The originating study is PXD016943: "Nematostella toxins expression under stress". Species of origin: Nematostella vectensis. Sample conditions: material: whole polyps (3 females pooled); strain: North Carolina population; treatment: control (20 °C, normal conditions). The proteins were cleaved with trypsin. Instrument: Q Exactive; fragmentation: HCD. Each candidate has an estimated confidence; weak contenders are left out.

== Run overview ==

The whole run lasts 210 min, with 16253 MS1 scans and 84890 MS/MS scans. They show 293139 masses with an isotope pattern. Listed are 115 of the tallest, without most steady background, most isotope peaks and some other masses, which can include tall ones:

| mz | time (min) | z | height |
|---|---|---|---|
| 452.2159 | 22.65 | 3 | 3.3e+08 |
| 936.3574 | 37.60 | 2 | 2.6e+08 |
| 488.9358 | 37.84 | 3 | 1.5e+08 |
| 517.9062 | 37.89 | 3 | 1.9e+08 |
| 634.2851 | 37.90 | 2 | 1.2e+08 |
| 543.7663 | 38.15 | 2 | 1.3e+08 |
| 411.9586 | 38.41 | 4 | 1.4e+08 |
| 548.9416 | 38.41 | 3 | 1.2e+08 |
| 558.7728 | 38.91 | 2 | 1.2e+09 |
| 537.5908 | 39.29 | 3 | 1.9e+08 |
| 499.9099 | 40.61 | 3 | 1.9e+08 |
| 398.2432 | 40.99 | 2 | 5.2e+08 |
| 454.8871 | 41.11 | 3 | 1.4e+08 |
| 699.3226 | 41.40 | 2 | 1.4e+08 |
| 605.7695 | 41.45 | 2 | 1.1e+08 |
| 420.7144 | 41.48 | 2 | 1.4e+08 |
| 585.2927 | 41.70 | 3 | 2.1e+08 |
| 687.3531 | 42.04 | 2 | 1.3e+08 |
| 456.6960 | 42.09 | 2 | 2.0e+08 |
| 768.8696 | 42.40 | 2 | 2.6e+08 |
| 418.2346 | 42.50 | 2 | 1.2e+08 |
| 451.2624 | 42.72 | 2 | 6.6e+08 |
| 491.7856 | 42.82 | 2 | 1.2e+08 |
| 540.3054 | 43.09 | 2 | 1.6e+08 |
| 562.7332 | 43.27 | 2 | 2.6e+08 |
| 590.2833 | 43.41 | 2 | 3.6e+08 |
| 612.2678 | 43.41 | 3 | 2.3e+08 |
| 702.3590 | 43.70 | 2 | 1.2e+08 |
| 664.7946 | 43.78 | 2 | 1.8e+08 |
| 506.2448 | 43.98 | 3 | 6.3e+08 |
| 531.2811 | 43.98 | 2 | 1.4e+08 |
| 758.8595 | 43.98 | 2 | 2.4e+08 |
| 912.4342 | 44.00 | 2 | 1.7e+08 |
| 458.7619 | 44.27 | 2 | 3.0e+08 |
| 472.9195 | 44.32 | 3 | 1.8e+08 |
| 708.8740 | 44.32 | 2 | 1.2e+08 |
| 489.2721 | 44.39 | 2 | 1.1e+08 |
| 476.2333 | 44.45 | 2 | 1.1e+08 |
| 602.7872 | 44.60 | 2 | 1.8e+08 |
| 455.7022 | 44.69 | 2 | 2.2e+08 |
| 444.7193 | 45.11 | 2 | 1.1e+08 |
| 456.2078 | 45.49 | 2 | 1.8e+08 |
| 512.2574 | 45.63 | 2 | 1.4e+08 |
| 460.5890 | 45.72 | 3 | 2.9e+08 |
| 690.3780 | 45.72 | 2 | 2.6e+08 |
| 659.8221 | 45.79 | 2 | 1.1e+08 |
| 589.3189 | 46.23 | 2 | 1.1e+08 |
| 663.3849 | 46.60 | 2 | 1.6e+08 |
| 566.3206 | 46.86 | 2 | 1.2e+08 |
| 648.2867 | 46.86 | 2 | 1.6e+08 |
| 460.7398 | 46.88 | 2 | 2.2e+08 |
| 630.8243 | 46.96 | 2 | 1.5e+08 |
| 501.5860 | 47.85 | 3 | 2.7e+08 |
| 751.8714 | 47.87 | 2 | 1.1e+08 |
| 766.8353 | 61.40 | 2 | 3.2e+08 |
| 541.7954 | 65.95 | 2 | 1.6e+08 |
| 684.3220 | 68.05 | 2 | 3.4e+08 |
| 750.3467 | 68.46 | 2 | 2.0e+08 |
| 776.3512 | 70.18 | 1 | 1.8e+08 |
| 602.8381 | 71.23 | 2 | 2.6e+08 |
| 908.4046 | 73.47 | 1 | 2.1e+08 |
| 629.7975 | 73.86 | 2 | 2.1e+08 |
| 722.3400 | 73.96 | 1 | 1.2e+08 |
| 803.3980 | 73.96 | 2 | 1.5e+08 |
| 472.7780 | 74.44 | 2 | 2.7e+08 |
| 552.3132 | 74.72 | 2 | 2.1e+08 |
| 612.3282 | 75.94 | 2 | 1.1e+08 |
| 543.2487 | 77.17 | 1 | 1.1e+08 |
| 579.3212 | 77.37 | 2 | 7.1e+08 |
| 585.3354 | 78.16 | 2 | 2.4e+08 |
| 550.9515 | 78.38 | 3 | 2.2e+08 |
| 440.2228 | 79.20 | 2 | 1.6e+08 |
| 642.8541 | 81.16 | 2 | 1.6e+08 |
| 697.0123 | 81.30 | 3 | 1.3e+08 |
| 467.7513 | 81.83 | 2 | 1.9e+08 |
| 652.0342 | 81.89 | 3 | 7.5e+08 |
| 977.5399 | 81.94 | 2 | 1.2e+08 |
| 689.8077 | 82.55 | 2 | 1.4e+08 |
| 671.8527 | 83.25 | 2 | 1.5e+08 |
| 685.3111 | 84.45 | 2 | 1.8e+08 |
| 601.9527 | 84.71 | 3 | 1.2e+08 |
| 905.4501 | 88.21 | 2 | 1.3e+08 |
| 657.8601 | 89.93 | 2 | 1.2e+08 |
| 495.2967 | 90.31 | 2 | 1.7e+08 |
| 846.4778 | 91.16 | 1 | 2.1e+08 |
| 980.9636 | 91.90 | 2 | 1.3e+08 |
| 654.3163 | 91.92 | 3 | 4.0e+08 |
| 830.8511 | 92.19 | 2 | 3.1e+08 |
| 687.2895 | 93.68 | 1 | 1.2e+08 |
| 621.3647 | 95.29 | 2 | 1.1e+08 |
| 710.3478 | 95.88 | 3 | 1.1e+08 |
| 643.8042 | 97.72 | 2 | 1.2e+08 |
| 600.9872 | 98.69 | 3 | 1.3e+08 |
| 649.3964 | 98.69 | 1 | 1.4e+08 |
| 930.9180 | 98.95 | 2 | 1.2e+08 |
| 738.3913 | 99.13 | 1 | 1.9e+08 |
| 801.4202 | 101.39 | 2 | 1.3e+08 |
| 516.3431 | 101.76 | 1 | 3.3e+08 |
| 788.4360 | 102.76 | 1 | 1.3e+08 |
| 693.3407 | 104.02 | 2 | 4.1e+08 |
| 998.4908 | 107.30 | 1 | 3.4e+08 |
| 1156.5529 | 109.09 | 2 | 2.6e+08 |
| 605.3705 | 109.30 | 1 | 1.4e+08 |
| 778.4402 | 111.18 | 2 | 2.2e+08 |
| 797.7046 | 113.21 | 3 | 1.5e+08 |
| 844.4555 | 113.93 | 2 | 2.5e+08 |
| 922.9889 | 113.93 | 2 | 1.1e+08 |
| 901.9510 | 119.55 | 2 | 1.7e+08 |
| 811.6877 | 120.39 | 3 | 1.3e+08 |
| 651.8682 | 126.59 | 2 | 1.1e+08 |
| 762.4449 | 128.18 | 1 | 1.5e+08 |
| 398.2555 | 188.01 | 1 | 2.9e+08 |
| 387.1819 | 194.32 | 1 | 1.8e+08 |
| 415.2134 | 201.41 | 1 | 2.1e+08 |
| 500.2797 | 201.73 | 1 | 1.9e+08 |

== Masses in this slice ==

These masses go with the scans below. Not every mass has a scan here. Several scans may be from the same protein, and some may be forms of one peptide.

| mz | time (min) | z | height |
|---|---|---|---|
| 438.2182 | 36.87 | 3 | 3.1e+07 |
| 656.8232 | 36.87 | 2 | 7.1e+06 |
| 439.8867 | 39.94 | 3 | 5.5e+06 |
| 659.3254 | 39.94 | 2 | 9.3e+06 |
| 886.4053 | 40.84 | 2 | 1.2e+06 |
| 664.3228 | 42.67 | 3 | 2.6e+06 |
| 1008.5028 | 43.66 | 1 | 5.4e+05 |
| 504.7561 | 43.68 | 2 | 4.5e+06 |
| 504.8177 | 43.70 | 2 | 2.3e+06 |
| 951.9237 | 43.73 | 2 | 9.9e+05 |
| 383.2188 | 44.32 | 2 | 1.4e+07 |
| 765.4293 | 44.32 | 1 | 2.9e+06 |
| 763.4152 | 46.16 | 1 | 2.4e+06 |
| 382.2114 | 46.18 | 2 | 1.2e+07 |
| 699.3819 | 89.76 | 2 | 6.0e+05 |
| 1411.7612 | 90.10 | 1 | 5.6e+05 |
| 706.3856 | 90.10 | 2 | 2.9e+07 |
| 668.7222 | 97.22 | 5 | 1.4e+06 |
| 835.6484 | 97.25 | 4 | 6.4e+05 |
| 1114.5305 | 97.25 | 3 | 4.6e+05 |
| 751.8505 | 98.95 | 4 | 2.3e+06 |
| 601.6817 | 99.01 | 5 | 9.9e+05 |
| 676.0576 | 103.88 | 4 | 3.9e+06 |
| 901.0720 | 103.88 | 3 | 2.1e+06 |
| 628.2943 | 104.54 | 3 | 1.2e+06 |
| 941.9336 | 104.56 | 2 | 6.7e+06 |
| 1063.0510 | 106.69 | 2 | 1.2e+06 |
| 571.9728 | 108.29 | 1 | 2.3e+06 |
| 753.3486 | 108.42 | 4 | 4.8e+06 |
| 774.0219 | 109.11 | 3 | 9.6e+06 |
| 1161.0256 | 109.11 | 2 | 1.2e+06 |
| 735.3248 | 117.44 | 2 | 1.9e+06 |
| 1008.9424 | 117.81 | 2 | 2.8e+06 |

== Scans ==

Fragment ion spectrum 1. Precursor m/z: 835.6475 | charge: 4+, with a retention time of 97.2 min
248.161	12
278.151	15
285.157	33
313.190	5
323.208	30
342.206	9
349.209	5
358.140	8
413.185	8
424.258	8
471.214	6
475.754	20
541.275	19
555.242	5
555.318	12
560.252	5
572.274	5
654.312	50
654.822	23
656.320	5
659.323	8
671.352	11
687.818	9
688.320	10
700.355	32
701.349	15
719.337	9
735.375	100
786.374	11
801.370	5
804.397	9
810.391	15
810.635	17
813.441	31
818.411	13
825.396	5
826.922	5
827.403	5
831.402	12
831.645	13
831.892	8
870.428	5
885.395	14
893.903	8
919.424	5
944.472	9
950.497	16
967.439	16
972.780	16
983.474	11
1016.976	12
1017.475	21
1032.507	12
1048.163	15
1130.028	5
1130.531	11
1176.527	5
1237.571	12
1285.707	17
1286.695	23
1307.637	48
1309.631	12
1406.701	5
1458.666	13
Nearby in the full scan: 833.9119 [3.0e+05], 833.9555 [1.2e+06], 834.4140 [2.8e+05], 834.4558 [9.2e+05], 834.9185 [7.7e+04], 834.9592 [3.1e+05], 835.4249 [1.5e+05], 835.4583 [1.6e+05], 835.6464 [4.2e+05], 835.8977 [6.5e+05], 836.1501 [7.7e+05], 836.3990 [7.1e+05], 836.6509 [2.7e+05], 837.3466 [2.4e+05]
Candidate sequences: {"TPPKPVDEDEEHPEWFVPEMHLSTYTTK": "90%"}
Protein: a variant or close relative of Uncharacterized protein (NEMVEDRAFT_v1g70038, A7S7J2)
Peaks accounted for: 248.161: y2 | 278.151: b3-H2O | 323.208: internal PPK | 349.209: y3 | 413.185: internal PEW | 424.258: b4 | 475.754: y8^2 | 541.275: y9^2 | 560.252: internal PEWF | 659.323: internal PEWFV | 687.818: b12^2 | 688.320: b12^2 13C | 700.355: y6 | 810.391: y27^4 | 810.635: y27^4 13C | 813.441: y7 | 831.402: prec-NH3^4 | 831.645: prec-NH3^4 13C | 831.892: prec-NH3^4 13C2 | 870.428: y14^2 | 885.395: b15-NH3^2 | 893.903: b15^2 | 950.497: y8 | 967.439: b16^2 | 972.780: y24^3 | 983.474: y16^2 | 1016.976: b17^2 | 1017.475: b17^2 13C | 1130.028: b19^2 | 1130.531: b19^2 13C | 1237.571: b11 | 1307.637: y11 | 1406.701: y12 | 1458.666: y24^2

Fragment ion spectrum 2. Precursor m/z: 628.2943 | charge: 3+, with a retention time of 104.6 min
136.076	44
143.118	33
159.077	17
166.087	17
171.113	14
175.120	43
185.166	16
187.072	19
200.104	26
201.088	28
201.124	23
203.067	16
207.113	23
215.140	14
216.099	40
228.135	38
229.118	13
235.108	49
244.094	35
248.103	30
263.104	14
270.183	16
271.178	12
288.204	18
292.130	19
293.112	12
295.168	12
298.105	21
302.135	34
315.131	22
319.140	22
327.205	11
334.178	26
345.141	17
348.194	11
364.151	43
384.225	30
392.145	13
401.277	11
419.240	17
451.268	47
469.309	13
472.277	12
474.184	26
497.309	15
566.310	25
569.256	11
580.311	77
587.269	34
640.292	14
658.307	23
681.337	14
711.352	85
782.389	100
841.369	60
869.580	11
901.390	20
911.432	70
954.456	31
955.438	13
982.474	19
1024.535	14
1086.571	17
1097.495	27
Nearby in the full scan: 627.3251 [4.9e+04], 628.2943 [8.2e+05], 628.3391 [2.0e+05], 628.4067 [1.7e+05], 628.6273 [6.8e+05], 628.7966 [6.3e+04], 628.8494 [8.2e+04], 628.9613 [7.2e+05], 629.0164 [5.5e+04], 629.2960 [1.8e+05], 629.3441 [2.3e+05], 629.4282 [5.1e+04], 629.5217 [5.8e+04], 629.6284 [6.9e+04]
Candidate sequences: {"TNEELAQDAEAMEYLR": "99%"}
Protein: a variant or close relative of Uncharacterized protein (NEMVEDRAFT_v1g70038, A7S7J2)
Peaks accounted for: 136.076: immonium Y | 159.077: internal DA-CO | 175.120: y1 | 187.072: internal DA | 200.104: internal AQ | 201.088: internal AE | 216.099: b2 | 244.094: internal NE | 271.178: y2-NH3 | 288.204: y2 | 293.112: internal EY | 315.131: internal AQD | 345.141: b3 | 451.268: y3 | 474.184: b4 | 569.256: b5-H2O | 580.311: y4 | 587.269: b5 | 640.292: b6-H2O | 658.307: b6 | 711.352: y5 | 782.389: y6 | 901.390: b8 | 911.432: y7 | 982.474: y8 | 1097.495: y9

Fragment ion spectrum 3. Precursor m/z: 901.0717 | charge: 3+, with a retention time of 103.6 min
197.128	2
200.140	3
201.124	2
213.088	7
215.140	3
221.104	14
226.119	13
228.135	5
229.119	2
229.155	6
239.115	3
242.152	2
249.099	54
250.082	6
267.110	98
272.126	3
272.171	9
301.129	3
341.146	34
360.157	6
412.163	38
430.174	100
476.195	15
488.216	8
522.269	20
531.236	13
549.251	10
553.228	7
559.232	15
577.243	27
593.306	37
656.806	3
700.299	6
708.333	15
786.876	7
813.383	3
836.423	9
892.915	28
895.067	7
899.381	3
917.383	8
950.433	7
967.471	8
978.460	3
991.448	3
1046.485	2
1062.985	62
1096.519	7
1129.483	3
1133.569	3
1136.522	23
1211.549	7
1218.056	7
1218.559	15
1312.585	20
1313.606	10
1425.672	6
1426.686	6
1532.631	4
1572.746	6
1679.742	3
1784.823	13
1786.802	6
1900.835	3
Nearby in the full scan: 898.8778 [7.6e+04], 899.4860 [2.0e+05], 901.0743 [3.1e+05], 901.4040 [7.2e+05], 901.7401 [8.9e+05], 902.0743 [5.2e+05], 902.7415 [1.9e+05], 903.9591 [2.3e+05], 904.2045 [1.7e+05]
Candidate sequences: {"EHYFPQDPDFITDEMKDAPSYR": "99%"}
Protein: a variant or close relative of Uncharacterized protein (NEMVEDRAFT_v1g70038, A7S7J2)
Peaks accounted for: 197.128: internal IT-H2O | 213.088: internal DP | 215.140: internal IT | 226.119: internal PQ | 239.115: a2 | 249.099: b2-H2O | 267.110: b2 | 301.129: internal HY | 341.146: internal PQD | 360.157: internal PDF | 412.163: b3-H2O | 430.174: b3 | 488.216: internal FPQD | 522.269: y4 | 549.251: a4 | 553.228: internal PQDPD | 559.232: b4-H2O | 577.243: b4 | 593.306: y5 | 700.299: internal PQDPDF | 708.333: y6 | 786.876: y13^2 | 836.423: y7 | 892.915: y15^2 | 895.067: prec-H2O^3 | 917.383: b7 | 950.433: y16^2 | 967.471: y8 | 1062.985: y18^2 | 1096.519: y9 | 1136.522: y19^2 | 1211.549: y10 | 1218.056: y20^2 | 1218.559: y20^2 13C | 1312.585: y11 | 1425.672: y12 | 1426.686: y12 13C | 1572.746: y13 | 1784.823: y15

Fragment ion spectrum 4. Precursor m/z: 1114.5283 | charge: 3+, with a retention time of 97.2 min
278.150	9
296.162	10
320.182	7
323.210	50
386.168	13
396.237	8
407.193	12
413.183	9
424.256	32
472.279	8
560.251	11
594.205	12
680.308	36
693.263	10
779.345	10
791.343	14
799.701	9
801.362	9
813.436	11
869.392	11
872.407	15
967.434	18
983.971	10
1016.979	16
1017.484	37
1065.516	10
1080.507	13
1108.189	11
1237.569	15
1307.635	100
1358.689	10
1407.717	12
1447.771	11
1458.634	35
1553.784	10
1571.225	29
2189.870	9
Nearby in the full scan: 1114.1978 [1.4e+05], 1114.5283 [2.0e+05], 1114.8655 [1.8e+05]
Candidate sequences: {"TPPKPVDEDEEHPEWFVPEMHLSTYTTK picked at isotope +2": "90%"}
Protein: a variant or close relative of Uncharacterized protein (NEMVEDRAFT_v1g70038, A7S7J2)
Peaks accounted for: 278.150: b3-H2O | 296.162: b3 | 323.210: internal PPK | 413.183: internal PEW | 424.256: b4 | 560.251: internal PEWF | 813.436: y7 | 967.434: b16^2 | 1016.979: b17^2 | 1017.484: b17^2 13C | 1108.189: prec-NH3^3 | 1237.569: b11 | 1307.635: y11 | 1458.634: y24^2 | 1553.784: y13 | 1571.225: y26^2

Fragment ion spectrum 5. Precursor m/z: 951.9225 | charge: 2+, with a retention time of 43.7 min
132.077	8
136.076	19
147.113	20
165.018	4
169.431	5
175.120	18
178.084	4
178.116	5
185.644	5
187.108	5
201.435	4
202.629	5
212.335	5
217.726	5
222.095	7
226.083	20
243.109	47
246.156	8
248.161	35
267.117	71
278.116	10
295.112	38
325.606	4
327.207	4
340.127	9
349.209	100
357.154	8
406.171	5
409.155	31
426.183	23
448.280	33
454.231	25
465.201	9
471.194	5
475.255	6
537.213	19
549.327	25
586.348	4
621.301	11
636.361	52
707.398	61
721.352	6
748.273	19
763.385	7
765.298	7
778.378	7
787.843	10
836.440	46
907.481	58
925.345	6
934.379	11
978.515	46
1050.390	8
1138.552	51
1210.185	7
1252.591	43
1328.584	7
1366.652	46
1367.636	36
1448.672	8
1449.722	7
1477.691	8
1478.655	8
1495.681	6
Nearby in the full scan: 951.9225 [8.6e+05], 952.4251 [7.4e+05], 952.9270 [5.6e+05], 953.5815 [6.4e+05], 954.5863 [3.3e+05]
Candidate sequences: {"MYNQNNC[Carbamidomethyl]AAEASTVTTK": "99%"}
Protein: a variant or close relative of Uncharacterized protein (NEMVEDRAFT_v1g70038, A7S7J2)
Peaks accounted for: 136.076: immonium Y | 147.113: y1 | 243.109: internal NQ | 248.161: y2 | 267.117: a2 | 278.116: internal YN | 295.112: b2 | 349.209: y3 | 357.154: internal NQN | 406.171: internal YNQ | 409.155: b3 | 448.280: y4 | 471.194: internal NQNN | 537.213: b4 | 549.327: y5 | 636.361: y6 | 707.398: y7 | 748.273: b6-NH3 | 765.298: b6 | 836.440: y8 | 907.481: y9 | 925.345: b7 | 978.515: y10 | 1050.390: b9-NH3 | 1138.552: y11 | 1252.591: y12 | 1366.652: y13

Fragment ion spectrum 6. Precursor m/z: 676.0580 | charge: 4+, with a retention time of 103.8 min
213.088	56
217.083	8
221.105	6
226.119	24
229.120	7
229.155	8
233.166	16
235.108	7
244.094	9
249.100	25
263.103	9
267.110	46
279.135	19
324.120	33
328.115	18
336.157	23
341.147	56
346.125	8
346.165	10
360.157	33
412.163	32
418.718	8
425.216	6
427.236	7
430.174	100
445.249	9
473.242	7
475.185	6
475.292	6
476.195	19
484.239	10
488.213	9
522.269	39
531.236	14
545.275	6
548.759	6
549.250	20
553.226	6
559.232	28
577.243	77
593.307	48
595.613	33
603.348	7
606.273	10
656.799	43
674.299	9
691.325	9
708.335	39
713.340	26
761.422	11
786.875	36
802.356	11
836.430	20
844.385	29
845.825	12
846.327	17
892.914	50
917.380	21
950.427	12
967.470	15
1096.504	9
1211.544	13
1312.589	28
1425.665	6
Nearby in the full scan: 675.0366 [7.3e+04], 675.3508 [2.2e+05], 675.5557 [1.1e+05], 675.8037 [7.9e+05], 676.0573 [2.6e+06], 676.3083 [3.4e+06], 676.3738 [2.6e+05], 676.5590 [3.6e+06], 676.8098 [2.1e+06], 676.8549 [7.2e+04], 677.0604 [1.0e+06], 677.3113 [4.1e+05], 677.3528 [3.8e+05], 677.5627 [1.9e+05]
Same neutral mass as scan 3, in a different charge state and at about the same time. Shared peaks include that scan's y8, y9, y10, y11, y12, y13^2, y15^2 and y16^2.
Candidate sequences: {"EHYFPQDPDFITDEMKDAPSYR": "99%"}
Protein: a variant or close relative of Uncharacterized protein (NEMVEDRAFT_v1g70038, A7S7J2)
Peaks accounted for: 213.088: internal DP | 217.083: internal TD | 226.119: internal PQ | 235.108: internal DF-CO | 244.094: internal QD | 249.100: b2-H2O | 263.103: internal DF | 267.110: b2 | 328.115: internal DPD | 341.147: internal PQD | 346.125: internal TDE | 360.157: internal PDF | 412.163: b3-H2O | 418.718: y7^2 | 425.216: y3 | 430.174: b3 | 473.242: internal PDFI | 475.185: internal DPDF | 484.239: y8^2 | 488.213: internal FPQD | 522.269: y4 | 548.759: y9^2 | 549.250: a4 | 553.226: internal PQDPD | 559.232: b4-H2O | 577.243: b4 | 593.307: y5 | 595.613: y15^3 | 606.273: y10^2 | 656.799: y11^2 | 674.299: b5 | 708.335: y6 | 713.340: y12^2 | 786.875: y13^2 | 802.356: b6 | 836.430: y7 | 844.385: y14^2 | 892.914: y15^2 | 917.380: b7 | 950.427: y16^2 | 967.470: y8 | 1096.504: y9 | 1211.544: y10 | 1312.589: y11 | 1425.665: y12

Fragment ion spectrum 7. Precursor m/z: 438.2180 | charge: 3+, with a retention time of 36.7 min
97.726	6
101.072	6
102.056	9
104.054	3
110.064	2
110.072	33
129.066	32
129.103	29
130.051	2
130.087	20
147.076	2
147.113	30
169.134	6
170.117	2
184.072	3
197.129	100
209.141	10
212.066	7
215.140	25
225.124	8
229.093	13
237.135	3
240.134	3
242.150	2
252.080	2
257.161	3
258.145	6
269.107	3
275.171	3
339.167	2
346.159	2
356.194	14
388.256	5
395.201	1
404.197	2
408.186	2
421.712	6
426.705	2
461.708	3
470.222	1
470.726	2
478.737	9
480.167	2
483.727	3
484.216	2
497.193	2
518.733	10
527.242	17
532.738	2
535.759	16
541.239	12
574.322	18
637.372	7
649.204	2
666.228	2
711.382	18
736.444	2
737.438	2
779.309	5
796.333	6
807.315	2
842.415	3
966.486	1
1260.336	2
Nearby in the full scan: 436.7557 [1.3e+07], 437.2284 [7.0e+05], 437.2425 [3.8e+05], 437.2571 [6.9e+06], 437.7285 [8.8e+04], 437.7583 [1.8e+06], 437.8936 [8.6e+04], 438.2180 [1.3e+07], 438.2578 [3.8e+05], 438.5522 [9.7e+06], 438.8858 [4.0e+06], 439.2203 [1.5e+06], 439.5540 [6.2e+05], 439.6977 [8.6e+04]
Candidate sequences: {"EINNMHGELQK": "99%"}
Protein: a variant or close relative of Uncharacterized protein (NEMVEDRAFT_v1g70038, A7S7J2)
Peaks accounted for: 101.072: immonium Q | 102.056: a1 | 104.054: immonium M | 110.072: immonium H | 129.103: y1-H2O | 130.087: y1-NH3 | 147.113: y1 | 215.140: a2 | 225.124: b2-H2O | 229.093: internal NN | 242.150: internal LQ | 257.161: y2-H2O | 258.145: y2-NH3 | 269.107: internal MH | 275.171: y2 | 339.167: b3-H2O | 356.194: y6^2 | 388.256: y3 | 395.201: y10^3 | 421.712: y7^2 | 470.222: y8-NH3^2 | 470.726: y8-NH3^2 13C | 478.737: y8^2 | 497.193: internal NNMH | 527.242: y9-NH3^2 | 535.759: y9^2 | 574.322: y5 | 711.382: y6 | 779.309: b7-NH3 | 796.333: b7 | 842.415: y7

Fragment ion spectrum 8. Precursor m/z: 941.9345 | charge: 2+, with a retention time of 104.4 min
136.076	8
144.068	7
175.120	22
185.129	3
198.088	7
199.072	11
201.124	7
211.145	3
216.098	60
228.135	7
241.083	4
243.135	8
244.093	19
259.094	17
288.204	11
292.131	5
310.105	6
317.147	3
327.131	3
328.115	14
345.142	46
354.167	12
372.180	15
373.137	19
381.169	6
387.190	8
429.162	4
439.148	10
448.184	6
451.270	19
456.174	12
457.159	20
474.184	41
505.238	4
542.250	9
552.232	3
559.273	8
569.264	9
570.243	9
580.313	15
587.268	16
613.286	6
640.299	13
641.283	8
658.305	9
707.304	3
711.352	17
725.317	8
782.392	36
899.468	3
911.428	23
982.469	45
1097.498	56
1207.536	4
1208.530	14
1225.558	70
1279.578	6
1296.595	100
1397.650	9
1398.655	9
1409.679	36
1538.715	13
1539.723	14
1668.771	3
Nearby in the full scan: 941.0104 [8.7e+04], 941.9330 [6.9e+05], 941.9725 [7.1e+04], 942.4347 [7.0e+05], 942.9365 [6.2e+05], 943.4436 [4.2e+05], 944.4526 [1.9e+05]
Same neutral mass as scan 2, at another charge and at about the same time. The peaks in common include that scan's y2, y3, y4, y5, y6, y7, y8 and y9.
Candidate sequences: {"TNEELAQDAEAMEYLR": "99%"}
Protein: a variant or close relative of Uncharacterized protein (NEMVEDRAFT_v1g70038, A7S7J2)
Peaks accounted for: 136.076: immonium Y | 175.120: y1 | 185.129: internal LA | 198.088: b2-H2O | 199.072: b2-NH3 | 216.098: b2 | 241.083: internal EE-H2O | 243.135: internal EL | 244.093: internal NE | 259.094: internal EE | 288.204: y2 | 317.147: a3 | 327.131: b3-H2O | 328.115: b3-NH3 | 345.142: b3 | 354.167: internal EEL-H2O | 372.180: internal EEL | 373.137: internal NEE | 451.270: y3 | 456.174: b4-H2O | 457.159: b4-NH3 | 474.184: b4 | 559.273: a5 | 569.264: b5-H2O | 570.243: b5-NH3 | 580.313: y4 | 587.268: b5 | 613.286: y10^2 | 640.299: b6-H2O | 641.283: b6-NH3 | 658.305: b6 | 711.352: y5 | 782.392: y6 | 911.428: y7 | 982.469: y8 | 1097.498: y9 | 1207.536: y10-H2O | 1208.530: y10-NH3 | 1225.558: y10 | 1279.578: y11-NH3 | 1296.595: y11 | 1409.679: y12 | 1538.715: y13 | 1539.723: y13 13C

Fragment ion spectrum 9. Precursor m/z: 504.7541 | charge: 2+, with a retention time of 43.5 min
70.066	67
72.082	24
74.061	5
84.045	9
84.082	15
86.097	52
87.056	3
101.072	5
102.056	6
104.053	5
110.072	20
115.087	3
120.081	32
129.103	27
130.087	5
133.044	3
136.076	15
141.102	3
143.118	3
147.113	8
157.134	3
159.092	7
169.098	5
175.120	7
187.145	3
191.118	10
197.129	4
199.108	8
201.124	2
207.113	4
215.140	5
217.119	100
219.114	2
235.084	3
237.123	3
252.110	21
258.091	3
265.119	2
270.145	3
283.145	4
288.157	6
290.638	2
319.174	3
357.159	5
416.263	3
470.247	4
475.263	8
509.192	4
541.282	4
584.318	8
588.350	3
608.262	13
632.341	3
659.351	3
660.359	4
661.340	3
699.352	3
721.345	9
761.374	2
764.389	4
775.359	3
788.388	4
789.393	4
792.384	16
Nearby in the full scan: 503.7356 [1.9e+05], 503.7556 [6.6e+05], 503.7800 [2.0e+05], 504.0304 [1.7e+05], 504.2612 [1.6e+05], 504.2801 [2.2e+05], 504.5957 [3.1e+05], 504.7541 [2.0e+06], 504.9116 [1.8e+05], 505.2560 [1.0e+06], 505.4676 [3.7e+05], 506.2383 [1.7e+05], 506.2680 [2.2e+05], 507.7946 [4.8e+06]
Candidate sequences: {"HNPC[Carbamidomethyl]VLAPT": "98%"}
Protein: a variant or close relative of Uncharacterized protein (NEMVEDRAFT_v1g70038, A7S7J2)
Peaks accounted for: 70.066: immonium P | 72.082: immonium V | 74.061: immonium T | 86.097: immonium L/I | 87.056: immonium N | 102.056: y1-H2O | 110.072: immonium H | 133.044: immonium C(cam) | 141.102: internal AP-CO | 169.098: internal AP | 199.108: y2-H2O | 217.119: y2 | 235.084: b2-NH3 | 252.110: b2 | 258.091: internal PC[Carbamidomethyl] | 270.145: y3-H2O | 288.157: y3 | 357.159: internal PC[Carbamidomethyl]V | 470.247: internal PC[Carbamidomethyl]VL | 509.192: b4 | 541.282: internal PC[Carbamidomethyl]VLA | 608.262: b5 | 721.345: b6 | 764.389: a7 | 775.359: b7-NH3 | 792.384: b7

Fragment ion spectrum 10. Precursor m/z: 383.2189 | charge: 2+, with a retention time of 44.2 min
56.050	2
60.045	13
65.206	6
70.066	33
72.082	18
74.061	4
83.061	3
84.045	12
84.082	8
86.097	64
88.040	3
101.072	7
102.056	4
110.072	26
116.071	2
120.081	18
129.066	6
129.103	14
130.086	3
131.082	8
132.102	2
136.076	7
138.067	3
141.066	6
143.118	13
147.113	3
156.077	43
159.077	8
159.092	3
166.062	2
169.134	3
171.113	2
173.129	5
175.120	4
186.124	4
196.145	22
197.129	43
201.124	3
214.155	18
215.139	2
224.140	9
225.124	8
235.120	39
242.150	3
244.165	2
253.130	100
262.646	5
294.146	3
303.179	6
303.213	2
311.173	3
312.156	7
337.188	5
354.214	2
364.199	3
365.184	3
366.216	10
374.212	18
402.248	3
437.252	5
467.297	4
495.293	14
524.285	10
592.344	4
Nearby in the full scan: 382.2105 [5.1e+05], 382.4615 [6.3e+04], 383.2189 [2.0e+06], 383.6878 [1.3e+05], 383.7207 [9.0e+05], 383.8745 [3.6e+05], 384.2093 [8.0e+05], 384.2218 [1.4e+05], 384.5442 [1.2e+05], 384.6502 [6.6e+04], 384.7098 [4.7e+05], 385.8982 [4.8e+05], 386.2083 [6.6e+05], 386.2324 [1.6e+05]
Candidate sequences: {"QLSAIPH": "98%"}
Protein: a variant or close relative of Uncharacterized protein (NEMVEDRAFT_v1g70038, A7S7J2)
Peaks accounted for: 60.045: immonium S | 70.066: immonium P | 84.045: immonium Q-NH3 | 86.097: immonium L/I | 101.072: a1 | 110.072: immonium H | 131.082: internal SA-CO | 138.067: y1-H2O | 141.066: internal SA-H2O | 156.077: y1 | 159.077: internal SA | 173.129: internal LS-CO | 201.124: internal LS | 214.155: a2 | 224.140: b2-H2O | 225.124: b2-NH3 | 235.120: y2-H2O | 242.150: b2 | 253.130: y2 | 262.646: y5^2 | 311.173: b3-H2O | 312.156: b3-NH3 | 366.216: y3 | 374.212: prec-H2O^2 | 437.252: y4 | 495.293: b5-H2O | 524.285: y5 | 592.344: b6-H2O

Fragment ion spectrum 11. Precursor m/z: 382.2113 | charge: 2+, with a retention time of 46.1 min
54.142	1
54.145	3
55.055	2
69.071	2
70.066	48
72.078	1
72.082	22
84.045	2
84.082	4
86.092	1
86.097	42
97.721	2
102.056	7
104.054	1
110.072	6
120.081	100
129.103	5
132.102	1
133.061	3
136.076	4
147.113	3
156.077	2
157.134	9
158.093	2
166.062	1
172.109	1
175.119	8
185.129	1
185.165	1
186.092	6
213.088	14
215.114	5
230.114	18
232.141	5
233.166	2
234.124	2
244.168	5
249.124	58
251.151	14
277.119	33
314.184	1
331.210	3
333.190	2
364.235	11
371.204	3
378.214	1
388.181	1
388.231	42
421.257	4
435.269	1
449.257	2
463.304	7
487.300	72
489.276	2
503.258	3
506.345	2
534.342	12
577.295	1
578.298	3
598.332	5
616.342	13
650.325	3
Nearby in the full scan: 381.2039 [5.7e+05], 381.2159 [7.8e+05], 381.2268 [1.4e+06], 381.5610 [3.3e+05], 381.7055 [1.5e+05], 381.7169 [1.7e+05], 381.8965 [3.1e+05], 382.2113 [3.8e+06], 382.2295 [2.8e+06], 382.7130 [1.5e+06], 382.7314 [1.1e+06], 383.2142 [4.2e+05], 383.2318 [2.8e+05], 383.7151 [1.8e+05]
Candidate sequences: {"FEVGVGR": "99%"}
Protein: a variant or close relative of Uncharacterized protein (NEMVEDRAFT_v1g70038, A7S7J2)
Peaks accounted for: 72.082: immonium V | 84.045: immonium E-H2O | 102.056: immonium E | 120.081: immonium F | 158.093: y1-NH3 | 175.119: y1 | 215.114: y2-NH3 | 232.141: y2 | 249.124: a2 | 277.119: b2 | 314.184: y3-NH3 | 331.210: y3 | 371.204: y4-NH3 | 388.231: y4 | 487.300: y5 | 598.332: y6-H2O | 616.342: y6

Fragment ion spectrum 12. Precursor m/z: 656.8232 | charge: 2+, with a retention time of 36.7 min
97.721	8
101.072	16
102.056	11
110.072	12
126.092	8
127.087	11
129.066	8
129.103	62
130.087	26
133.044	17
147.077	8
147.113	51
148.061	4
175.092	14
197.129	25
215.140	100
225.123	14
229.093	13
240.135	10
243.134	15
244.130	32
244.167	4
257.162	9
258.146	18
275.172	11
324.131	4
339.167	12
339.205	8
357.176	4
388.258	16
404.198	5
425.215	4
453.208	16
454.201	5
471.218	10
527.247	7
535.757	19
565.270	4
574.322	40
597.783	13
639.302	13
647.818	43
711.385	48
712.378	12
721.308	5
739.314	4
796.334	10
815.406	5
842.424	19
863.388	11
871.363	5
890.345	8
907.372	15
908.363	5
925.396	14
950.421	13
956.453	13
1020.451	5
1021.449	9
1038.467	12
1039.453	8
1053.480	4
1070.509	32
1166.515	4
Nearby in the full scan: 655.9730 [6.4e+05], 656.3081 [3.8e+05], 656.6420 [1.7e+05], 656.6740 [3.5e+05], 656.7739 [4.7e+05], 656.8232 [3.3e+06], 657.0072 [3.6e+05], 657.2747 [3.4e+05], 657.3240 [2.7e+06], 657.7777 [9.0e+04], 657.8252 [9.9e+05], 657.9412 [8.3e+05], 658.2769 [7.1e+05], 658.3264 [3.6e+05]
Same neutral mass as scan 7, in a different charge state and at about the same time. Shared peaks include that scan's b7, y1, y2, y3, y5, y6, y7 and y9^2.
Candidate sequences: {"EINNMHGELQK": "99%"}
Protein: a variant or close relative of Uncharacterized protein (NEMVEDRAFT_v1g70038, A7S7J2)
Peaks accounted for: 101.072: immonium Q | 102.056: a1 | 110.072: immonium H | 129.103: y1-H2O | 130.087: y1-NH3 | 147.113: y1 | 215.140: a2 | 225.123: b2-H2O | 229.093: internal NN | 243.134: b2 | 257.162: y2-H2O | 258.146: y2-NH3 | 275.172: y2 | 324.131: internal HGE | 339.167: b3-H2O | 357.176: b3 | 388.258: y3 | 453.208: b4-H2O | 454.201: b4-NH3 | 471.218: b4 | 527.247: y9-NH3^2 | 535.757: y9^2 | 574.322: y5 | 647.818: prec-H2O^2 | 711.385: y6 | 721.308: b6-H2O | 739.314: b6 | 796.334: b7 | 842.424: y7 | 907.372: b8-H2O | 908.363: b8-NH3 | 925.396: b8 | 956.453: y8 | 1020.451: b9-H2O | 1021.449: b9-NH3 | 1038.467: b9 | 1053.480: y9-NH3 | 1070.509: y9 | 1166.515: b10

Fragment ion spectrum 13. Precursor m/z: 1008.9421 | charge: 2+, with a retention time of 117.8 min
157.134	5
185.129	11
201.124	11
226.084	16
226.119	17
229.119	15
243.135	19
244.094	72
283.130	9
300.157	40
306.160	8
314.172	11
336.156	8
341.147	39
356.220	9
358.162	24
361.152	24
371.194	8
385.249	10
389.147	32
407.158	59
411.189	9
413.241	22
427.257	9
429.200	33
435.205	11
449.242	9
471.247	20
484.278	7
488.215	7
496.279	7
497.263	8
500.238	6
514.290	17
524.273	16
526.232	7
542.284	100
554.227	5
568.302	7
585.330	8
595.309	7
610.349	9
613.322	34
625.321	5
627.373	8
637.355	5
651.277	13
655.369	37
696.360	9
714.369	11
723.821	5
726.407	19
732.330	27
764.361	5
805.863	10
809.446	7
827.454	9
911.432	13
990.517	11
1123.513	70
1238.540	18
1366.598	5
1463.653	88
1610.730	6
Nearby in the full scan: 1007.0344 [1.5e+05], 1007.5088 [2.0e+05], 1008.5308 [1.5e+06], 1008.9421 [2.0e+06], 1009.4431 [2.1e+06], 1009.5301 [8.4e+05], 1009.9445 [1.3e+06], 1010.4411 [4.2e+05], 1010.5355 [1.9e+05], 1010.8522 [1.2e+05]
Candidate sequences: {"ENYFPQDPDFITDEMR": "99%"}
Protein: a variant or close relative of Uncharacterized protein (NEMVEDRAFT_v1g70038, A7S7J2)
Peaks accounted for: 226.084: b2-H2O | 244.094: b2 | 306.160: y2 | 341.147: internal PQD | 389.147: b3-H2O | 407.158: b3 | 435.205: y3 | 488.215: internal FPQD | 526.232: a4 | 554.227: b4 | 651.277: b5 | 723.821: y12-NH3^2 | 732.330: y12^2 | 764.361: y6 | 805.863: y13^2 | 911.432: y7 | 1123.513: y9 | 1238.540: y10 | 1366.598: b11 | 1463.653: y12 | 1610.730: y13

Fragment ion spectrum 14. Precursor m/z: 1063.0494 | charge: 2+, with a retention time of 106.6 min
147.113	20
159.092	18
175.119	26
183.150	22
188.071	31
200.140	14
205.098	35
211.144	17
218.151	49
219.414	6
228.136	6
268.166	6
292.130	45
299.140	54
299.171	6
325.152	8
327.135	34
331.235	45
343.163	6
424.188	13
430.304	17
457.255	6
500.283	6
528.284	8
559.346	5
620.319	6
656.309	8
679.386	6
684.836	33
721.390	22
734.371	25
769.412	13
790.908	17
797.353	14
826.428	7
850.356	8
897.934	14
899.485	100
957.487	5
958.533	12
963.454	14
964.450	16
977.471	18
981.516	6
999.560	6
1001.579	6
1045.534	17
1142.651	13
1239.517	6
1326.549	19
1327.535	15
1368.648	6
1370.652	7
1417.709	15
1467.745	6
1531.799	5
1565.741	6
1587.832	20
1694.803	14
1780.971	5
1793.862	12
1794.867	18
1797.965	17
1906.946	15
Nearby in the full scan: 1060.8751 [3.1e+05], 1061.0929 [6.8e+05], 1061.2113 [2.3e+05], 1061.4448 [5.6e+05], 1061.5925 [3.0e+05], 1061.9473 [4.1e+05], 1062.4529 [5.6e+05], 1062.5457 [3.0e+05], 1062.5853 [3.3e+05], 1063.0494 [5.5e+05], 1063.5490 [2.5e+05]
Candidate sequences: {"YYPLGLC[Carbamidomethyl]DAIRNEEVLAK picked at isotope +1": "99%"}
Protein: a variant or close relative of Uncharacterized protein (NEMVEDRAFT_v1g70038, A7S7J2)
Peaks accounted for: 147.113: y1 | 183.150: internal PL-CO | 200.140: y2-H2O | 211.144: internal PL | 218.151: y2 | 268.166: internal PLG | 299.140: a2 | 327.135: b2 | 331.235: y3 | 424.188: b3 | 430.304: y4 | 559.346: y5 | 656.309: internal PLGLC[Carbamidomethyl]D | 899.485: y16^2 | 958.533: y8 | 1142.651: y10 | 1417.709: y12 | 1565.741: b13 | 1587.832: y14 | 1694.803: b14 | 1793.862: b15 | 1794.867: b15 13C | 1797.965: y16 | 1906.946: b16

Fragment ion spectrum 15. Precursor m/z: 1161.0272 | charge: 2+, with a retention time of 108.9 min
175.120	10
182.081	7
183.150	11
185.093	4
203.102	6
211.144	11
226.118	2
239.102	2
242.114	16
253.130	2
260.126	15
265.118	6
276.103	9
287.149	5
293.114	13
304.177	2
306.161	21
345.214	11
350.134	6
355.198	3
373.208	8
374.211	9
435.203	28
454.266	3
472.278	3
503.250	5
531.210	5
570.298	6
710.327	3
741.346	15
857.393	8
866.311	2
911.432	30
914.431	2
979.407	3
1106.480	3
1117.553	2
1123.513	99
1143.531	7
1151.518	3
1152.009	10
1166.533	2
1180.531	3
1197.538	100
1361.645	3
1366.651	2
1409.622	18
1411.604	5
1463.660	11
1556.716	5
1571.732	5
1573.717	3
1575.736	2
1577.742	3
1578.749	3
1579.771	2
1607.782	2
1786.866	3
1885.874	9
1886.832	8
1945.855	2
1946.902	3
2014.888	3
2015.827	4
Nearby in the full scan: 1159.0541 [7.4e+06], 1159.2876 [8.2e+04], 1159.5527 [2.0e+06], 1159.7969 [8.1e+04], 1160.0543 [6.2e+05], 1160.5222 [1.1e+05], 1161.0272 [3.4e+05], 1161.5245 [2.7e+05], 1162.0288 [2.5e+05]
Candidate sequences: {"FRENYFPQDPDFITDEMR picked at isotope +1": "90%"}
Protein: a variant or close relative of Uncharacterized protein (NEMVEDRAFT_v1g70038, A7S7J2)
Peaks accounted for: 175.120: y1 | 226.118: internal PQ | 287.149: b2-NH3 | 304.177: b2 | 306.161: y2 | 435.203: y3 | 710.327: b5 | 857.393: b6 | 911.432: y7 | 1106.480: y9-NH3 | 1123.513: y9 | 1151.518: prec-H2O^2 | 1152.009: prec-NH3^2 | 1197.538: b9 | 1409.622: b11 | 1463.660: y12 | 1885.874: b15 | 2014.888: b16

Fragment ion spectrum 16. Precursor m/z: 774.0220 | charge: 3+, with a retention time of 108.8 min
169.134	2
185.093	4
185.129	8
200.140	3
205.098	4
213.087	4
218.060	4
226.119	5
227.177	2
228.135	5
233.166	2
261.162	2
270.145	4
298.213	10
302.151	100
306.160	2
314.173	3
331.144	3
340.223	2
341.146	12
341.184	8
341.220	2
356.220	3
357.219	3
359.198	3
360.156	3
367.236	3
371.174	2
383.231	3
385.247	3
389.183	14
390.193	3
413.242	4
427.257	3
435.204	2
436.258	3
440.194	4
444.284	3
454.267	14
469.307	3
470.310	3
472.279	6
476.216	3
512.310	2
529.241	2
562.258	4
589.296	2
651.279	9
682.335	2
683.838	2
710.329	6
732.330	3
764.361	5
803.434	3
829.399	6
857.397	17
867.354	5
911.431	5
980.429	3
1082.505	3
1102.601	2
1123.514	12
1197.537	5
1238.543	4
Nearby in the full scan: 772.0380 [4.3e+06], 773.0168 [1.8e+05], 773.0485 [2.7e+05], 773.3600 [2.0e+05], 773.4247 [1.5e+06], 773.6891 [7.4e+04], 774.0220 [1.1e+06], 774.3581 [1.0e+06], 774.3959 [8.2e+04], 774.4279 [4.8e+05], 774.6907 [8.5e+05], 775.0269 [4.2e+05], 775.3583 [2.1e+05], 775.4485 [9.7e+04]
Compared with scan 13, this peptide measures about 303.17 Da heavier. The peaks in common include that scan's y2, y3, y6, y7, y9, y10 and y12^2. Shifted by that mass: that scan's b3 to 710.329 (b5 here), b4 to 857.397 (b6 here).
Candidate sequences: {"FRENYFPQDPDFITDEMR": "99%"}
Protein: a variant or close relative of Uncharacterized protein (NEMVEDRAFT_v1g70038, A7S7J2)
Peaks accounted for: 306.160: y2 | 341.146: internal PQD | 360.156: internal PDF | 435.204: y3 | 562.258: y9^2 | 651.279: y5 | 682.335: a5 | 710.329: b5 | 732.330: y12^2 | 764.361: y6 | 829.399: a6 | 857.397: b6 | 911.431: y7 | 1082.505: b8 | 1123.514: y9 | 1197.537: b9 | 1238.543: y10

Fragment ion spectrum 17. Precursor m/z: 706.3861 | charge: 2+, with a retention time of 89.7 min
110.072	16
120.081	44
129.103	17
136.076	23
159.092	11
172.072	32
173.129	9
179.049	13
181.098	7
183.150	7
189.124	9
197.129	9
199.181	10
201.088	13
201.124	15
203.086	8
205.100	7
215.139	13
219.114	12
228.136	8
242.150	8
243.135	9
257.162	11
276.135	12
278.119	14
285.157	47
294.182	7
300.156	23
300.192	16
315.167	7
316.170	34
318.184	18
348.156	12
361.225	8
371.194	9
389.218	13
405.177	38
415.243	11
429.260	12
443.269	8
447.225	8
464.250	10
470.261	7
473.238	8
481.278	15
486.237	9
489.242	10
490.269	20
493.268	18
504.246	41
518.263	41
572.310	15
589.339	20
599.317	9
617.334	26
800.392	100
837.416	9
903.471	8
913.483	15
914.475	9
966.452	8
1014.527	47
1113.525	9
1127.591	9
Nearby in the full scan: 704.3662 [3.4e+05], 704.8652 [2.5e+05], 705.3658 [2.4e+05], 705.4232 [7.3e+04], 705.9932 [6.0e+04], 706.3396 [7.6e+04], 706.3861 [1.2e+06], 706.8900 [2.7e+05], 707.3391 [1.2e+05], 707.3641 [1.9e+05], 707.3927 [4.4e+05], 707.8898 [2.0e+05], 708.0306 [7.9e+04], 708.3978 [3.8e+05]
Candidate sequences: {"GNLITIPVDENAR": "99%"}
Protein: a variant or close relative of Uncharacterized protein (NEMVEDRAFT_v1g70038, A7S7J2)
Peaks accounted for: 172.072: b2 | 257.162: a3 | 285.157: b3 | 481.278: b5-H2O | 489.242: y4 | 800.392: y7 | 913.483: y8 | 1014.527: y9

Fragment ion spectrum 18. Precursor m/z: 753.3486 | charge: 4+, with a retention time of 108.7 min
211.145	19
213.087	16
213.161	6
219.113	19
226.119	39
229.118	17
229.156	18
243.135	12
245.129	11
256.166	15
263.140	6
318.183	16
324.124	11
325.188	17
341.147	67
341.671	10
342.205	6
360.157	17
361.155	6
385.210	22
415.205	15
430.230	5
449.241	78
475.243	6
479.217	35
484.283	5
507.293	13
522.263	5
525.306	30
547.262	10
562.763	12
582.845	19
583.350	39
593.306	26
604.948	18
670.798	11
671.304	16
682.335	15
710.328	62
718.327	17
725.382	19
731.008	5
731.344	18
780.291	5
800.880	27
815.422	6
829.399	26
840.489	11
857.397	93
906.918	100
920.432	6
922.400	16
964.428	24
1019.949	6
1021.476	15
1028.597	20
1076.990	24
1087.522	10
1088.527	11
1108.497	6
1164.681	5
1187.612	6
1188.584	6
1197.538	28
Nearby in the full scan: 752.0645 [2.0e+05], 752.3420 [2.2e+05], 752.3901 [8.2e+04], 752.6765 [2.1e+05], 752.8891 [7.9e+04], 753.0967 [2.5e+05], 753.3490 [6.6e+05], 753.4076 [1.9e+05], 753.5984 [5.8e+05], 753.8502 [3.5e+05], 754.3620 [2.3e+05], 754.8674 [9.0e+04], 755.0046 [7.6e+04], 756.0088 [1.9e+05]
Candidate sequences: {"FRENYFPQDPDFITDEMRDAPSYR picked at isotope +1": "90%"}
Protein: a variant or close relative of Uncharacterized protein (NEMVEDRAFT_v1g70038, A7S7J2)
Peaks accounted for: 341.147: internal PQD | 360.157: internal PDF | 547.262: b4 | 562.763: y9^2 | 593.306: y5 | 604.948: y15^3 | 670.798: y11^2 | 671.304: y11^2 13C | 682.335: a5 | 710.328: b5 | 718.327: y18^3 | 800.880: y13^2 | 829.399: a6 | 857.397: b6 | 906.918: y15^2 | 964.428: y16^2 | 1019.949: y17-NH3^2 | 1076.990: y18^2 | 1197.538: b9

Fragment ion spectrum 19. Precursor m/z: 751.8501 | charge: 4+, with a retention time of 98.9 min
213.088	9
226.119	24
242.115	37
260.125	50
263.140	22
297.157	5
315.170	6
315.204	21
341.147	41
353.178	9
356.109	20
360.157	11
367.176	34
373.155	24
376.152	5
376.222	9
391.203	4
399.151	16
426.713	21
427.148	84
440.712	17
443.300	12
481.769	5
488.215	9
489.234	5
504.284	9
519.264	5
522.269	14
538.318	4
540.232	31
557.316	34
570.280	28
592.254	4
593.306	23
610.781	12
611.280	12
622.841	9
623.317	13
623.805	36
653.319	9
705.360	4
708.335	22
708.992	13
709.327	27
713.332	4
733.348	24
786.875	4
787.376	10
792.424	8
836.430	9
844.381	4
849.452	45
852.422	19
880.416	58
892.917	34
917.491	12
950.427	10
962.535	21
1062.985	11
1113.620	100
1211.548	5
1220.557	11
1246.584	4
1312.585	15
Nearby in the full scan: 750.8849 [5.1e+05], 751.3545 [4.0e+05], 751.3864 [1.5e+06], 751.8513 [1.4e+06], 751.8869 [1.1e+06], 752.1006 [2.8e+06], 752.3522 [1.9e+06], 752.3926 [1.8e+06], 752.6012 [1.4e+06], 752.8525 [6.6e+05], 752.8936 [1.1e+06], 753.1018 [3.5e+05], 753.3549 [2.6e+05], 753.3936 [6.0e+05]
Compared with scan 6, this peptide measures about 303.17 Da heavier. Recurring here: scan 6's y7, y10, y11, y12^2, y13^2, y14^2, y15^2 and y16^2. Shifted by that mass: that scan's b2 to 570.280 (b4 here), b3 to 733.348 (b5 here), b4 to 880.416 (b6 here), b7 to 1220.557 (b9 here).
Candidate sequences: {"FREHYFPQDPDFITDEMKDAPSYR": "99%"}
Protein: a variant or close relative of Uncharacterized protein (NEMVEDRAFT_v1g70038, A7S7J2)
Peaks accounted for: 297.157: y5^2 | 315.170: internal KDA | 341.147: internal PQD | 360.157: internal PDF | 367.176: b5^2 | 440.712: b6^2 | 488.215: internal FPQD | 489.234: b7^2 | 522.269: y4 | 570.280: b4 | 593.306: y5 | 610.781: b9^2 | 611.280: b9^2 13C | 708.335: y6 | 708.992: y18^3 | 709.327: y18^3 13C | 713.332: y12^2 | 733.348: b5 | 786.875: y13^2 | 836.430: y7 | 844.381: y14^2 | 852.422: a6 | 880.416: b6 | 892.917: y15^2 | 950.427: y16^2 | 1062.985: y18^2 | 1211.548: y10 | 1220.557: b9 | 1312.585: y11

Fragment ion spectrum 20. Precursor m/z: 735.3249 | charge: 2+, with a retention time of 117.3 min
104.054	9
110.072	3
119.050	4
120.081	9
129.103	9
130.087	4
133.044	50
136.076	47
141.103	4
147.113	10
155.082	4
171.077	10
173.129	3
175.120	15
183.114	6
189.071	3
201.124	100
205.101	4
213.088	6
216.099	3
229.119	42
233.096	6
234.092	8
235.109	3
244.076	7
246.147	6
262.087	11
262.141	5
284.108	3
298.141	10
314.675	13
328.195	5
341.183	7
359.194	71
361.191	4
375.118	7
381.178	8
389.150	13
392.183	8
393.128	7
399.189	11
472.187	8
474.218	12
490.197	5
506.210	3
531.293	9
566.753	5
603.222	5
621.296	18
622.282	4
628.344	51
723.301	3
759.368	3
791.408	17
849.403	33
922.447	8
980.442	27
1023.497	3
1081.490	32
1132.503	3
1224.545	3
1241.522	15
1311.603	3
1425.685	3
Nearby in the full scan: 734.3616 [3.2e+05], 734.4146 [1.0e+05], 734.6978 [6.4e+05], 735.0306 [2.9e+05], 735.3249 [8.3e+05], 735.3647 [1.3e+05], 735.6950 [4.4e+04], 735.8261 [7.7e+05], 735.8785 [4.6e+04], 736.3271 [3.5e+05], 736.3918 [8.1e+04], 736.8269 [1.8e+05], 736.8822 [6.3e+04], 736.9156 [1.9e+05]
Candidate sequences: {"DLC[Carbamidomethyl]TMIDFDPDK": "99%"}
Protein: a variant or close relative of Uncharacterized protein (NEMVEDRAFT_v1g70038, A7S7J2)
Peaks accounted for: 104.054: immonium M | 120.081: immonium F | 129.103: y1-H2O | 130.087: y1-NH3 | 133.044: immonium C(cam) | 147.113: y1 | 201.124: a2 | 205.101: internal TM-CO | 213.088: internal DP | 229.119: b2 | 233.096: internal TM | 234.092: internal C[Carbamidomethyl]T-CO | 244.076: internal C[Carbamidomethyl]T-H2O | 262.087: internal C[Carbamidomethyl]T | 262.141: y2 | 341.183: y3-H2O | 359.194: y3 | 375.118: internal C[Carbamidomethyl]TM-H2O | 389.150: b3 | 393.128: internal C[Carbamidomethyl]TM | 472.187: b4-H2O | 474.218: y4 | 490.197: b4 | 506.210: internal LC[Carbamidomethyl]TM | 603.222: b5-H2O | 621.296: y5 | 849.403: y7 | 980.442: y8 | 1081.490: y9 | 1241.522: y10

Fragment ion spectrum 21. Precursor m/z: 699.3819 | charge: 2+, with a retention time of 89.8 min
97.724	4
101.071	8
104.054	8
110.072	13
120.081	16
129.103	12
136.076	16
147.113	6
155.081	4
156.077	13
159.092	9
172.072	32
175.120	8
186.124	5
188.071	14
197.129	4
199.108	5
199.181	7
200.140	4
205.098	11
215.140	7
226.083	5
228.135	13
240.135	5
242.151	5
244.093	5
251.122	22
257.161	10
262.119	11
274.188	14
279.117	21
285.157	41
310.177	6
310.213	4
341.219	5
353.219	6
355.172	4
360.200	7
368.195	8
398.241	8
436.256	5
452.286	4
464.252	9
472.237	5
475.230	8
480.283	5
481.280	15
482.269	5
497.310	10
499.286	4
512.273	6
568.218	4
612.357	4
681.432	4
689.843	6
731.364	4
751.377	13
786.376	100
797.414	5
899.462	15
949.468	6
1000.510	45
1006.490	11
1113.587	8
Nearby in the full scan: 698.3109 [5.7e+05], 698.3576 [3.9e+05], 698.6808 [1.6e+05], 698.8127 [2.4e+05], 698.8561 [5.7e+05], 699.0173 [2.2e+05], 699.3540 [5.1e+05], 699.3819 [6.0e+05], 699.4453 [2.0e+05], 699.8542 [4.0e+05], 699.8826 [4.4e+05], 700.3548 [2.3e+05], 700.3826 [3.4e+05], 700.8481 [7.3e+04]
Candidate sequences: {"GNLITIPVDDNAR": "90%"}
Protein: a variant or close relative of Uncharacterized protein (NEMVEDRAFT_v1g70038, A7S7J2)
Peaks accounted for: 172.072: b2 | 175.120: y1 | 197.129: internal PV | 200.140: internal NL-CO | 215.140: internal IT | 228.135: internal NL | 257.161: a3 | 285.157: b3 | 310.213: internal IPV | 341.219: internal NLI | 360.200: y3 | 398.241: b4 | 475.230: y4 | 481.280: b5-H2O | 499.286: b5 | 786.376: y7 | 899.462: y8 | 1000.510: y9 | 1113.587: y10

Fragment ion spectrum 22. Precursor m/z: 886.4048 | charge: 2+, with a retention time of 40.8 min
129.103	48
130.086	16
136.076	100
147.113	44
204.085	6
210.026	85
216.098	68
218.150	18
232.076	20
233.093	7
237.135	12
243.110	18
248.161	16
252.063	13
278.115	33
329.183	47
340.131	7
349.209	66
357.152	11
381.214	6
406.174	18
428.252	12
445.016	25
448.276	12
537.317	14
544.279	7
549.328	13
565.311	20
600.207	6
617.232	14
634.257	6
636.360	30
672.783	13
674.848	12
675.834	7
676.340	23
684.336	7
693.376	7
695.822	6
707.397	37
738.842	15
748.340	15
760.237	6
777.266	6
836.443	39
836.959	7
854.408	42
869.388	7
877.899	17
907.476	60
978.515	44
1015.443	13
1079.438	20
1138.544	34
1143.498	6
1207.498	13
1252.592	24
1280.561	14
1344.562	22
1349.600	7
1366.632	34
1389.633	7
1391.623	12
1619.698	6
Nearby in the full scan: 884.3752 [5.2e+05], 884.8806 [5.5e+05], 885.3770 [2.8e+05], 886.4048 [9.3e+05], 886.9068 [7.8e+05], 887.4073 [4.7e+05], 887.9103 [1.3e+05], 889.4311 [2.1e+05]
Against scan 5, the neutral mass is about 131.04 Da lighter. Shared peaks include scan 5's y6, y7, y8, y9, y10, y11, y12 and y13. Shifted by that mass: scan 5's b3 to 278.115 (b2 here), b4 to 406.174 (b3 here), b6 to 634.257 (b5 here).
Candidate sequences: {"YNQNNC[Carbamidomethyl]AAEASTVTTK": "99%"}
Protein: a variant or close relative of Uncharacterized protein (NEMVEDRAFT_v1g70038, A7S7J2)
Peaks accounted for: 129.103: y1-H2O | 130.086: y1-NH3 | 136.076: immonium Y | 147.113: y1 | 232.076: internal C[Carbamidomethyl]A | 243.110: internal NQ | 248.161: y2 | 278.115: b2 | 349.209: y3 | 357.152: internal NQN | 406.174: b3 | 448.276: y4 | 549.328: y5 | 617.232: b5-NH3 | 634.257: b5 | 636.360: y6 | 707.397: y7 | 738.842: y14-H2O^2 | 777.266: b6-NH3 | 836.443: y8 | 877.899: prec-NH3^2 | 907.476: y9 | 978.515: y10 | 1138.544: y11 | 1252.592: y12 | 1349.600: y13-NH3 | 1366.632: y13

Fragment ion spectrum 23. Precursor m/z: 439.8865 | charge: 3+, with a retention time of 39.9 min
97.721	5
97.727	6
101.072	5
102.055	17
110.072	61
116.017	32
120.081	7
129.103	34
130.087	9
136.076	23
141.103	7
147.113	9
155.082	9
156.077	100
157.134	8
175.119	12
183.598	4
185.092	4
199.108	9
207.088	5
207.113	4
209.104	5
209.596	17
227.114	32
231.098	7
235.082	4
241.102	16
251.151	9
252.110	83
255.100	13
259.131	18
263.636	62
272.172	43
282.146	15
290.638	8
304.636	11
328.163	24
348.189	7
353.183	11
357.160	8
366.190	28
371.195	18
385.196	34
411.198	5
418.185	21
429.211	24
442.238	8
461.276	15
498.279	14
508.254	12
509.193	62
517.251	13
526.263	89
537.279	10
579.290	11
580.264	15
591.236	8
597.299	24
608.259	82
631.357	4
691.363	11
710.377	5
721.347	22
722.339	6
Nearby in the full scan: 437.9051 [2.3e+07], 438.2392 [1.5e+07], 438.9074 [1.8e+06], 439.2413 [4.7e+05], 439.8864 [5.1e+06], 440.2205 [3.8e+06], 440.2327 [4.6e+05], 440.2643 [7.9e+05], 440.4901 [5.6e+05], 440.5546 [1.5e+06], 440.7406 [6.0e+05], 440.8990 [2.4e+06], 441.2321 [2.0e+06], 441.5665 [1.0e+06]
Compared with scan 9, the neutral mass is about 309.14 Da heavier. Shared peaks include that scan's b2, b4, b5 and b6. Shifted by that mass: scan 9's y2 to 526.263 (y5 here), y3 to 597.299 (y6 here).
Candidate sequences: {"HNPC[Carbamidomethyl]VLAPTTAH": "99%"}
Protein: a variant or close relative of Uncharacterized protein (NEMVEDRAFT_v1g70038, A7S7J2)
Peaks accounted for: 110.072: immonium H | 156.077: y1 | 199.108: internal PT | 209.104: y2-H2O | 227.114: y2 | 235.082: b2-NH3 | 252.110: b2 | 255.100: b4^2 | 263.636: y5^2 | 304.636: b5^2 | 328.163: y3 | 357.160: internal PC[Carbamidomethyl]V | 371.195: internal APTT | 411.198: y4-H2O | 429.211: y4 | 508.254: y5-H2O | 509.193: b4 | 526.263: y5 | 579.290: y6-H2O | 580.264: a5 | 591.236: b5-NH3 | 597.299: y6 | 608.259: b5 | 721.347: b6

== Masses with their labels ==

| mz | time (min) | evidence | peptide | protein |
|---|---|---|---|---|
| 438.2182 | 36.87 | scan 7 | EINNMHGELQK | a variant or close relative of Uncharacterized protein (A7S7J2) |
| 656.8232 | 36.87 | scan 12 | EINNMHGELQK | a variant or close relative of Uncharacterized protein (A7S7J2) |
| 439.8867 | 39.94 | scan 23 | HNPC[Carbamidomethyl]VLAPTTAH | a variant or close relative of Uncharacterized protein (A7S7J2) |
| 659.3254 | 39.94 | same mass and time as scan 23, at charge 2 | HNPC[Carbamidomethyl]VLAPTTAH | a variant or close relative of Uncharacterized protein (A7S7J2) |
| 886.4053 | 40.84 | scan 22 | YNQNNC[Carbamidomethyl]AAEASTVTTK | a variant or close relative of Uncharacterized protein (A7S7J2) |
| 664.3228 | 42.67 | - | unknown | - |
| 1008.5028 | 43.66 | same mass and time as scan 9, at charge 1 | HNPC[Carbamidomethyl]VLAPT | a variant or close relative of Uncharacterized protein (A7S7J2) |
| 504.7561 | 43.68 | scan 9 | HNPC[Carbamidomethyl]VLAPT | a variant or close relative of Uncharacterized protein (A7S7J2) |
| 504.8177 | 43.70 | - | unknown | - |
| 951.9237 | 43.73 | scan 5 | MYNQNNC[Carbamidomethyl]AAEASTVTTK | a variant or close relative of Uncharacterized protein (A7S7J2) |
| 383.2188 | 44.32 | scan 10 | QLSAIPH | a variant or close relative of Uncharacterized protein (A7S7J2) |
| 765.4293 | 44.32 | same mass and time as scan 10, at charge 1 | QLSAIPH | a variant or close relative of Uncharacterized protein (A7S7J2) |
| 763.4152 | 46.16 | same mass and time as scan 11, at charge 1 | FEVGVGR | a variant or close relative of Uncharacterized protein (A7S7J2) |
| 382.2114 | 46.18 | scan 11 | FEVGVGR | a variant or close relative of Uncharacterized protein (A7S7J2) |
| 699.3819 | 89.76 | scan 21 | GNLITIPVDDNAR | a variant or close relative of Uncharacterized protein (A7S7J2) |
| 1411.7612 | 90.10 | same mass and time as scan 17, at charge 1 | GNLITIPVDENAR | a variant or close relative of Uncharacterized protein (A7S7J2) |
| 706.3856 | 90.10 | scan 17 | GNLITIPVDENAR | a variant or close relative of Uncharacterized protein (A7S7J2) |
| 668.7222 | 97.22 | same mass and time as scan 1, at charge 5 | TPPKPVDEDEEHPEWFVPEMHLSTYTTK | a variant or close relative of Uncharacterized protein (A7S7J2) |
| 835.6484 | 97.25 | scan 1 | TPPKPVDEDEEHPEWFVPEMHLSTYTTK | a variant or close relative of Uncharacterized protein (A7S7J2) |
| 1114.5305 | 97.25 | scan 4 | TPPKPVDEDEEHPEWFVPEMHLSTYTTK picked at isotope +2 | a variant or close relative of Uncharacterized protein (A7S7J2) |
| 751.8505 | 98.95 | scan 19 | FREHYFPQDPDFITDEMKDAPSYR | a variant or close relative of Uncharacterized protein (A7S7J2) |
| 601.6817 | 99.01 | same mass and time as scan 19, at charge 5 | FREHYFPQDPDFITDEMKDAPSYR | a variant or close relative of Uncharacterized protein (A7S7J2) |
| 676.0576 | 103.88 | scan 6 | EHYFPQDPDFITDEMKDAPSYR | a variant or close relative of Uncharacterized protein (A7S7J2) |
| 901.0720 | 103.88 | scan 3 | EHYFPQDPDFITDEMKDAPSYR | a variant or close relative of Uncharacterized protein (A7S7J2) |
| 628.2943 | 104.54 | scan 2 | TNEELAQDAEAMEYLR | a variant or close relative of Uncharacterized protein (A7S7J2) |
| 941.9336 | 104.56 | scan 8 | TNEELAQDAEAMEYLR | a variant or close relative of Uncharacterized protein (A7S7J2) |
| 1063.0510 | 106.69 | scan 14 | YYPLGLC[Carbamidomethyl]DAIRNEEVLAK picked at isotope +1 | a variant or close relative of Uncharacterized protein (A7S7J2) |
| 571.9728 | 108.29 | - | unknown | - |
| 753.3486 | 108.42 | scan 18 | FRENYFPQDPDFITDEMRDAPSYR picked at isotope +1 | a variant or close relative of Uncharacterized protein (A7S7J2) |
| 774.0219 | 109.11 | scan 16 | FRENYFPQDPDFITDEMR | a variant or close relative of Uncharacterized protein (A7S7J2) |
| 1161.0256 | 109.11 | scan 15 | FRENYFPQDPDFITDEMR picked at isotope +1 | a variant or close relative of Uncharacterized protein (A7S7J2) |
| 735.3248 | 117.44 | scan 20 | DLC[Carbamidomethyl]TMIDFDPDK | a variant or close relative of Uncharacterized protein (A7S7J2) |
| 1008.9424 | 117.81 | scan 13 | ENYFPQDPDFITDEMR | a variant or close relative of Uncharacterized protein (A7S7J2) |

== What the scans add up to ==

- Scans 1, 2, 3, 4, 5, 6, 7, 8, 9, 10, 11, 12, 13, 14, 15, 16, 17, 18, 19, 20, 21, 22 and 23: 18 peptides of Uncharacterized protein (NEMVEDRAFT_v1g70038, A7S7J2) or of its close relatives.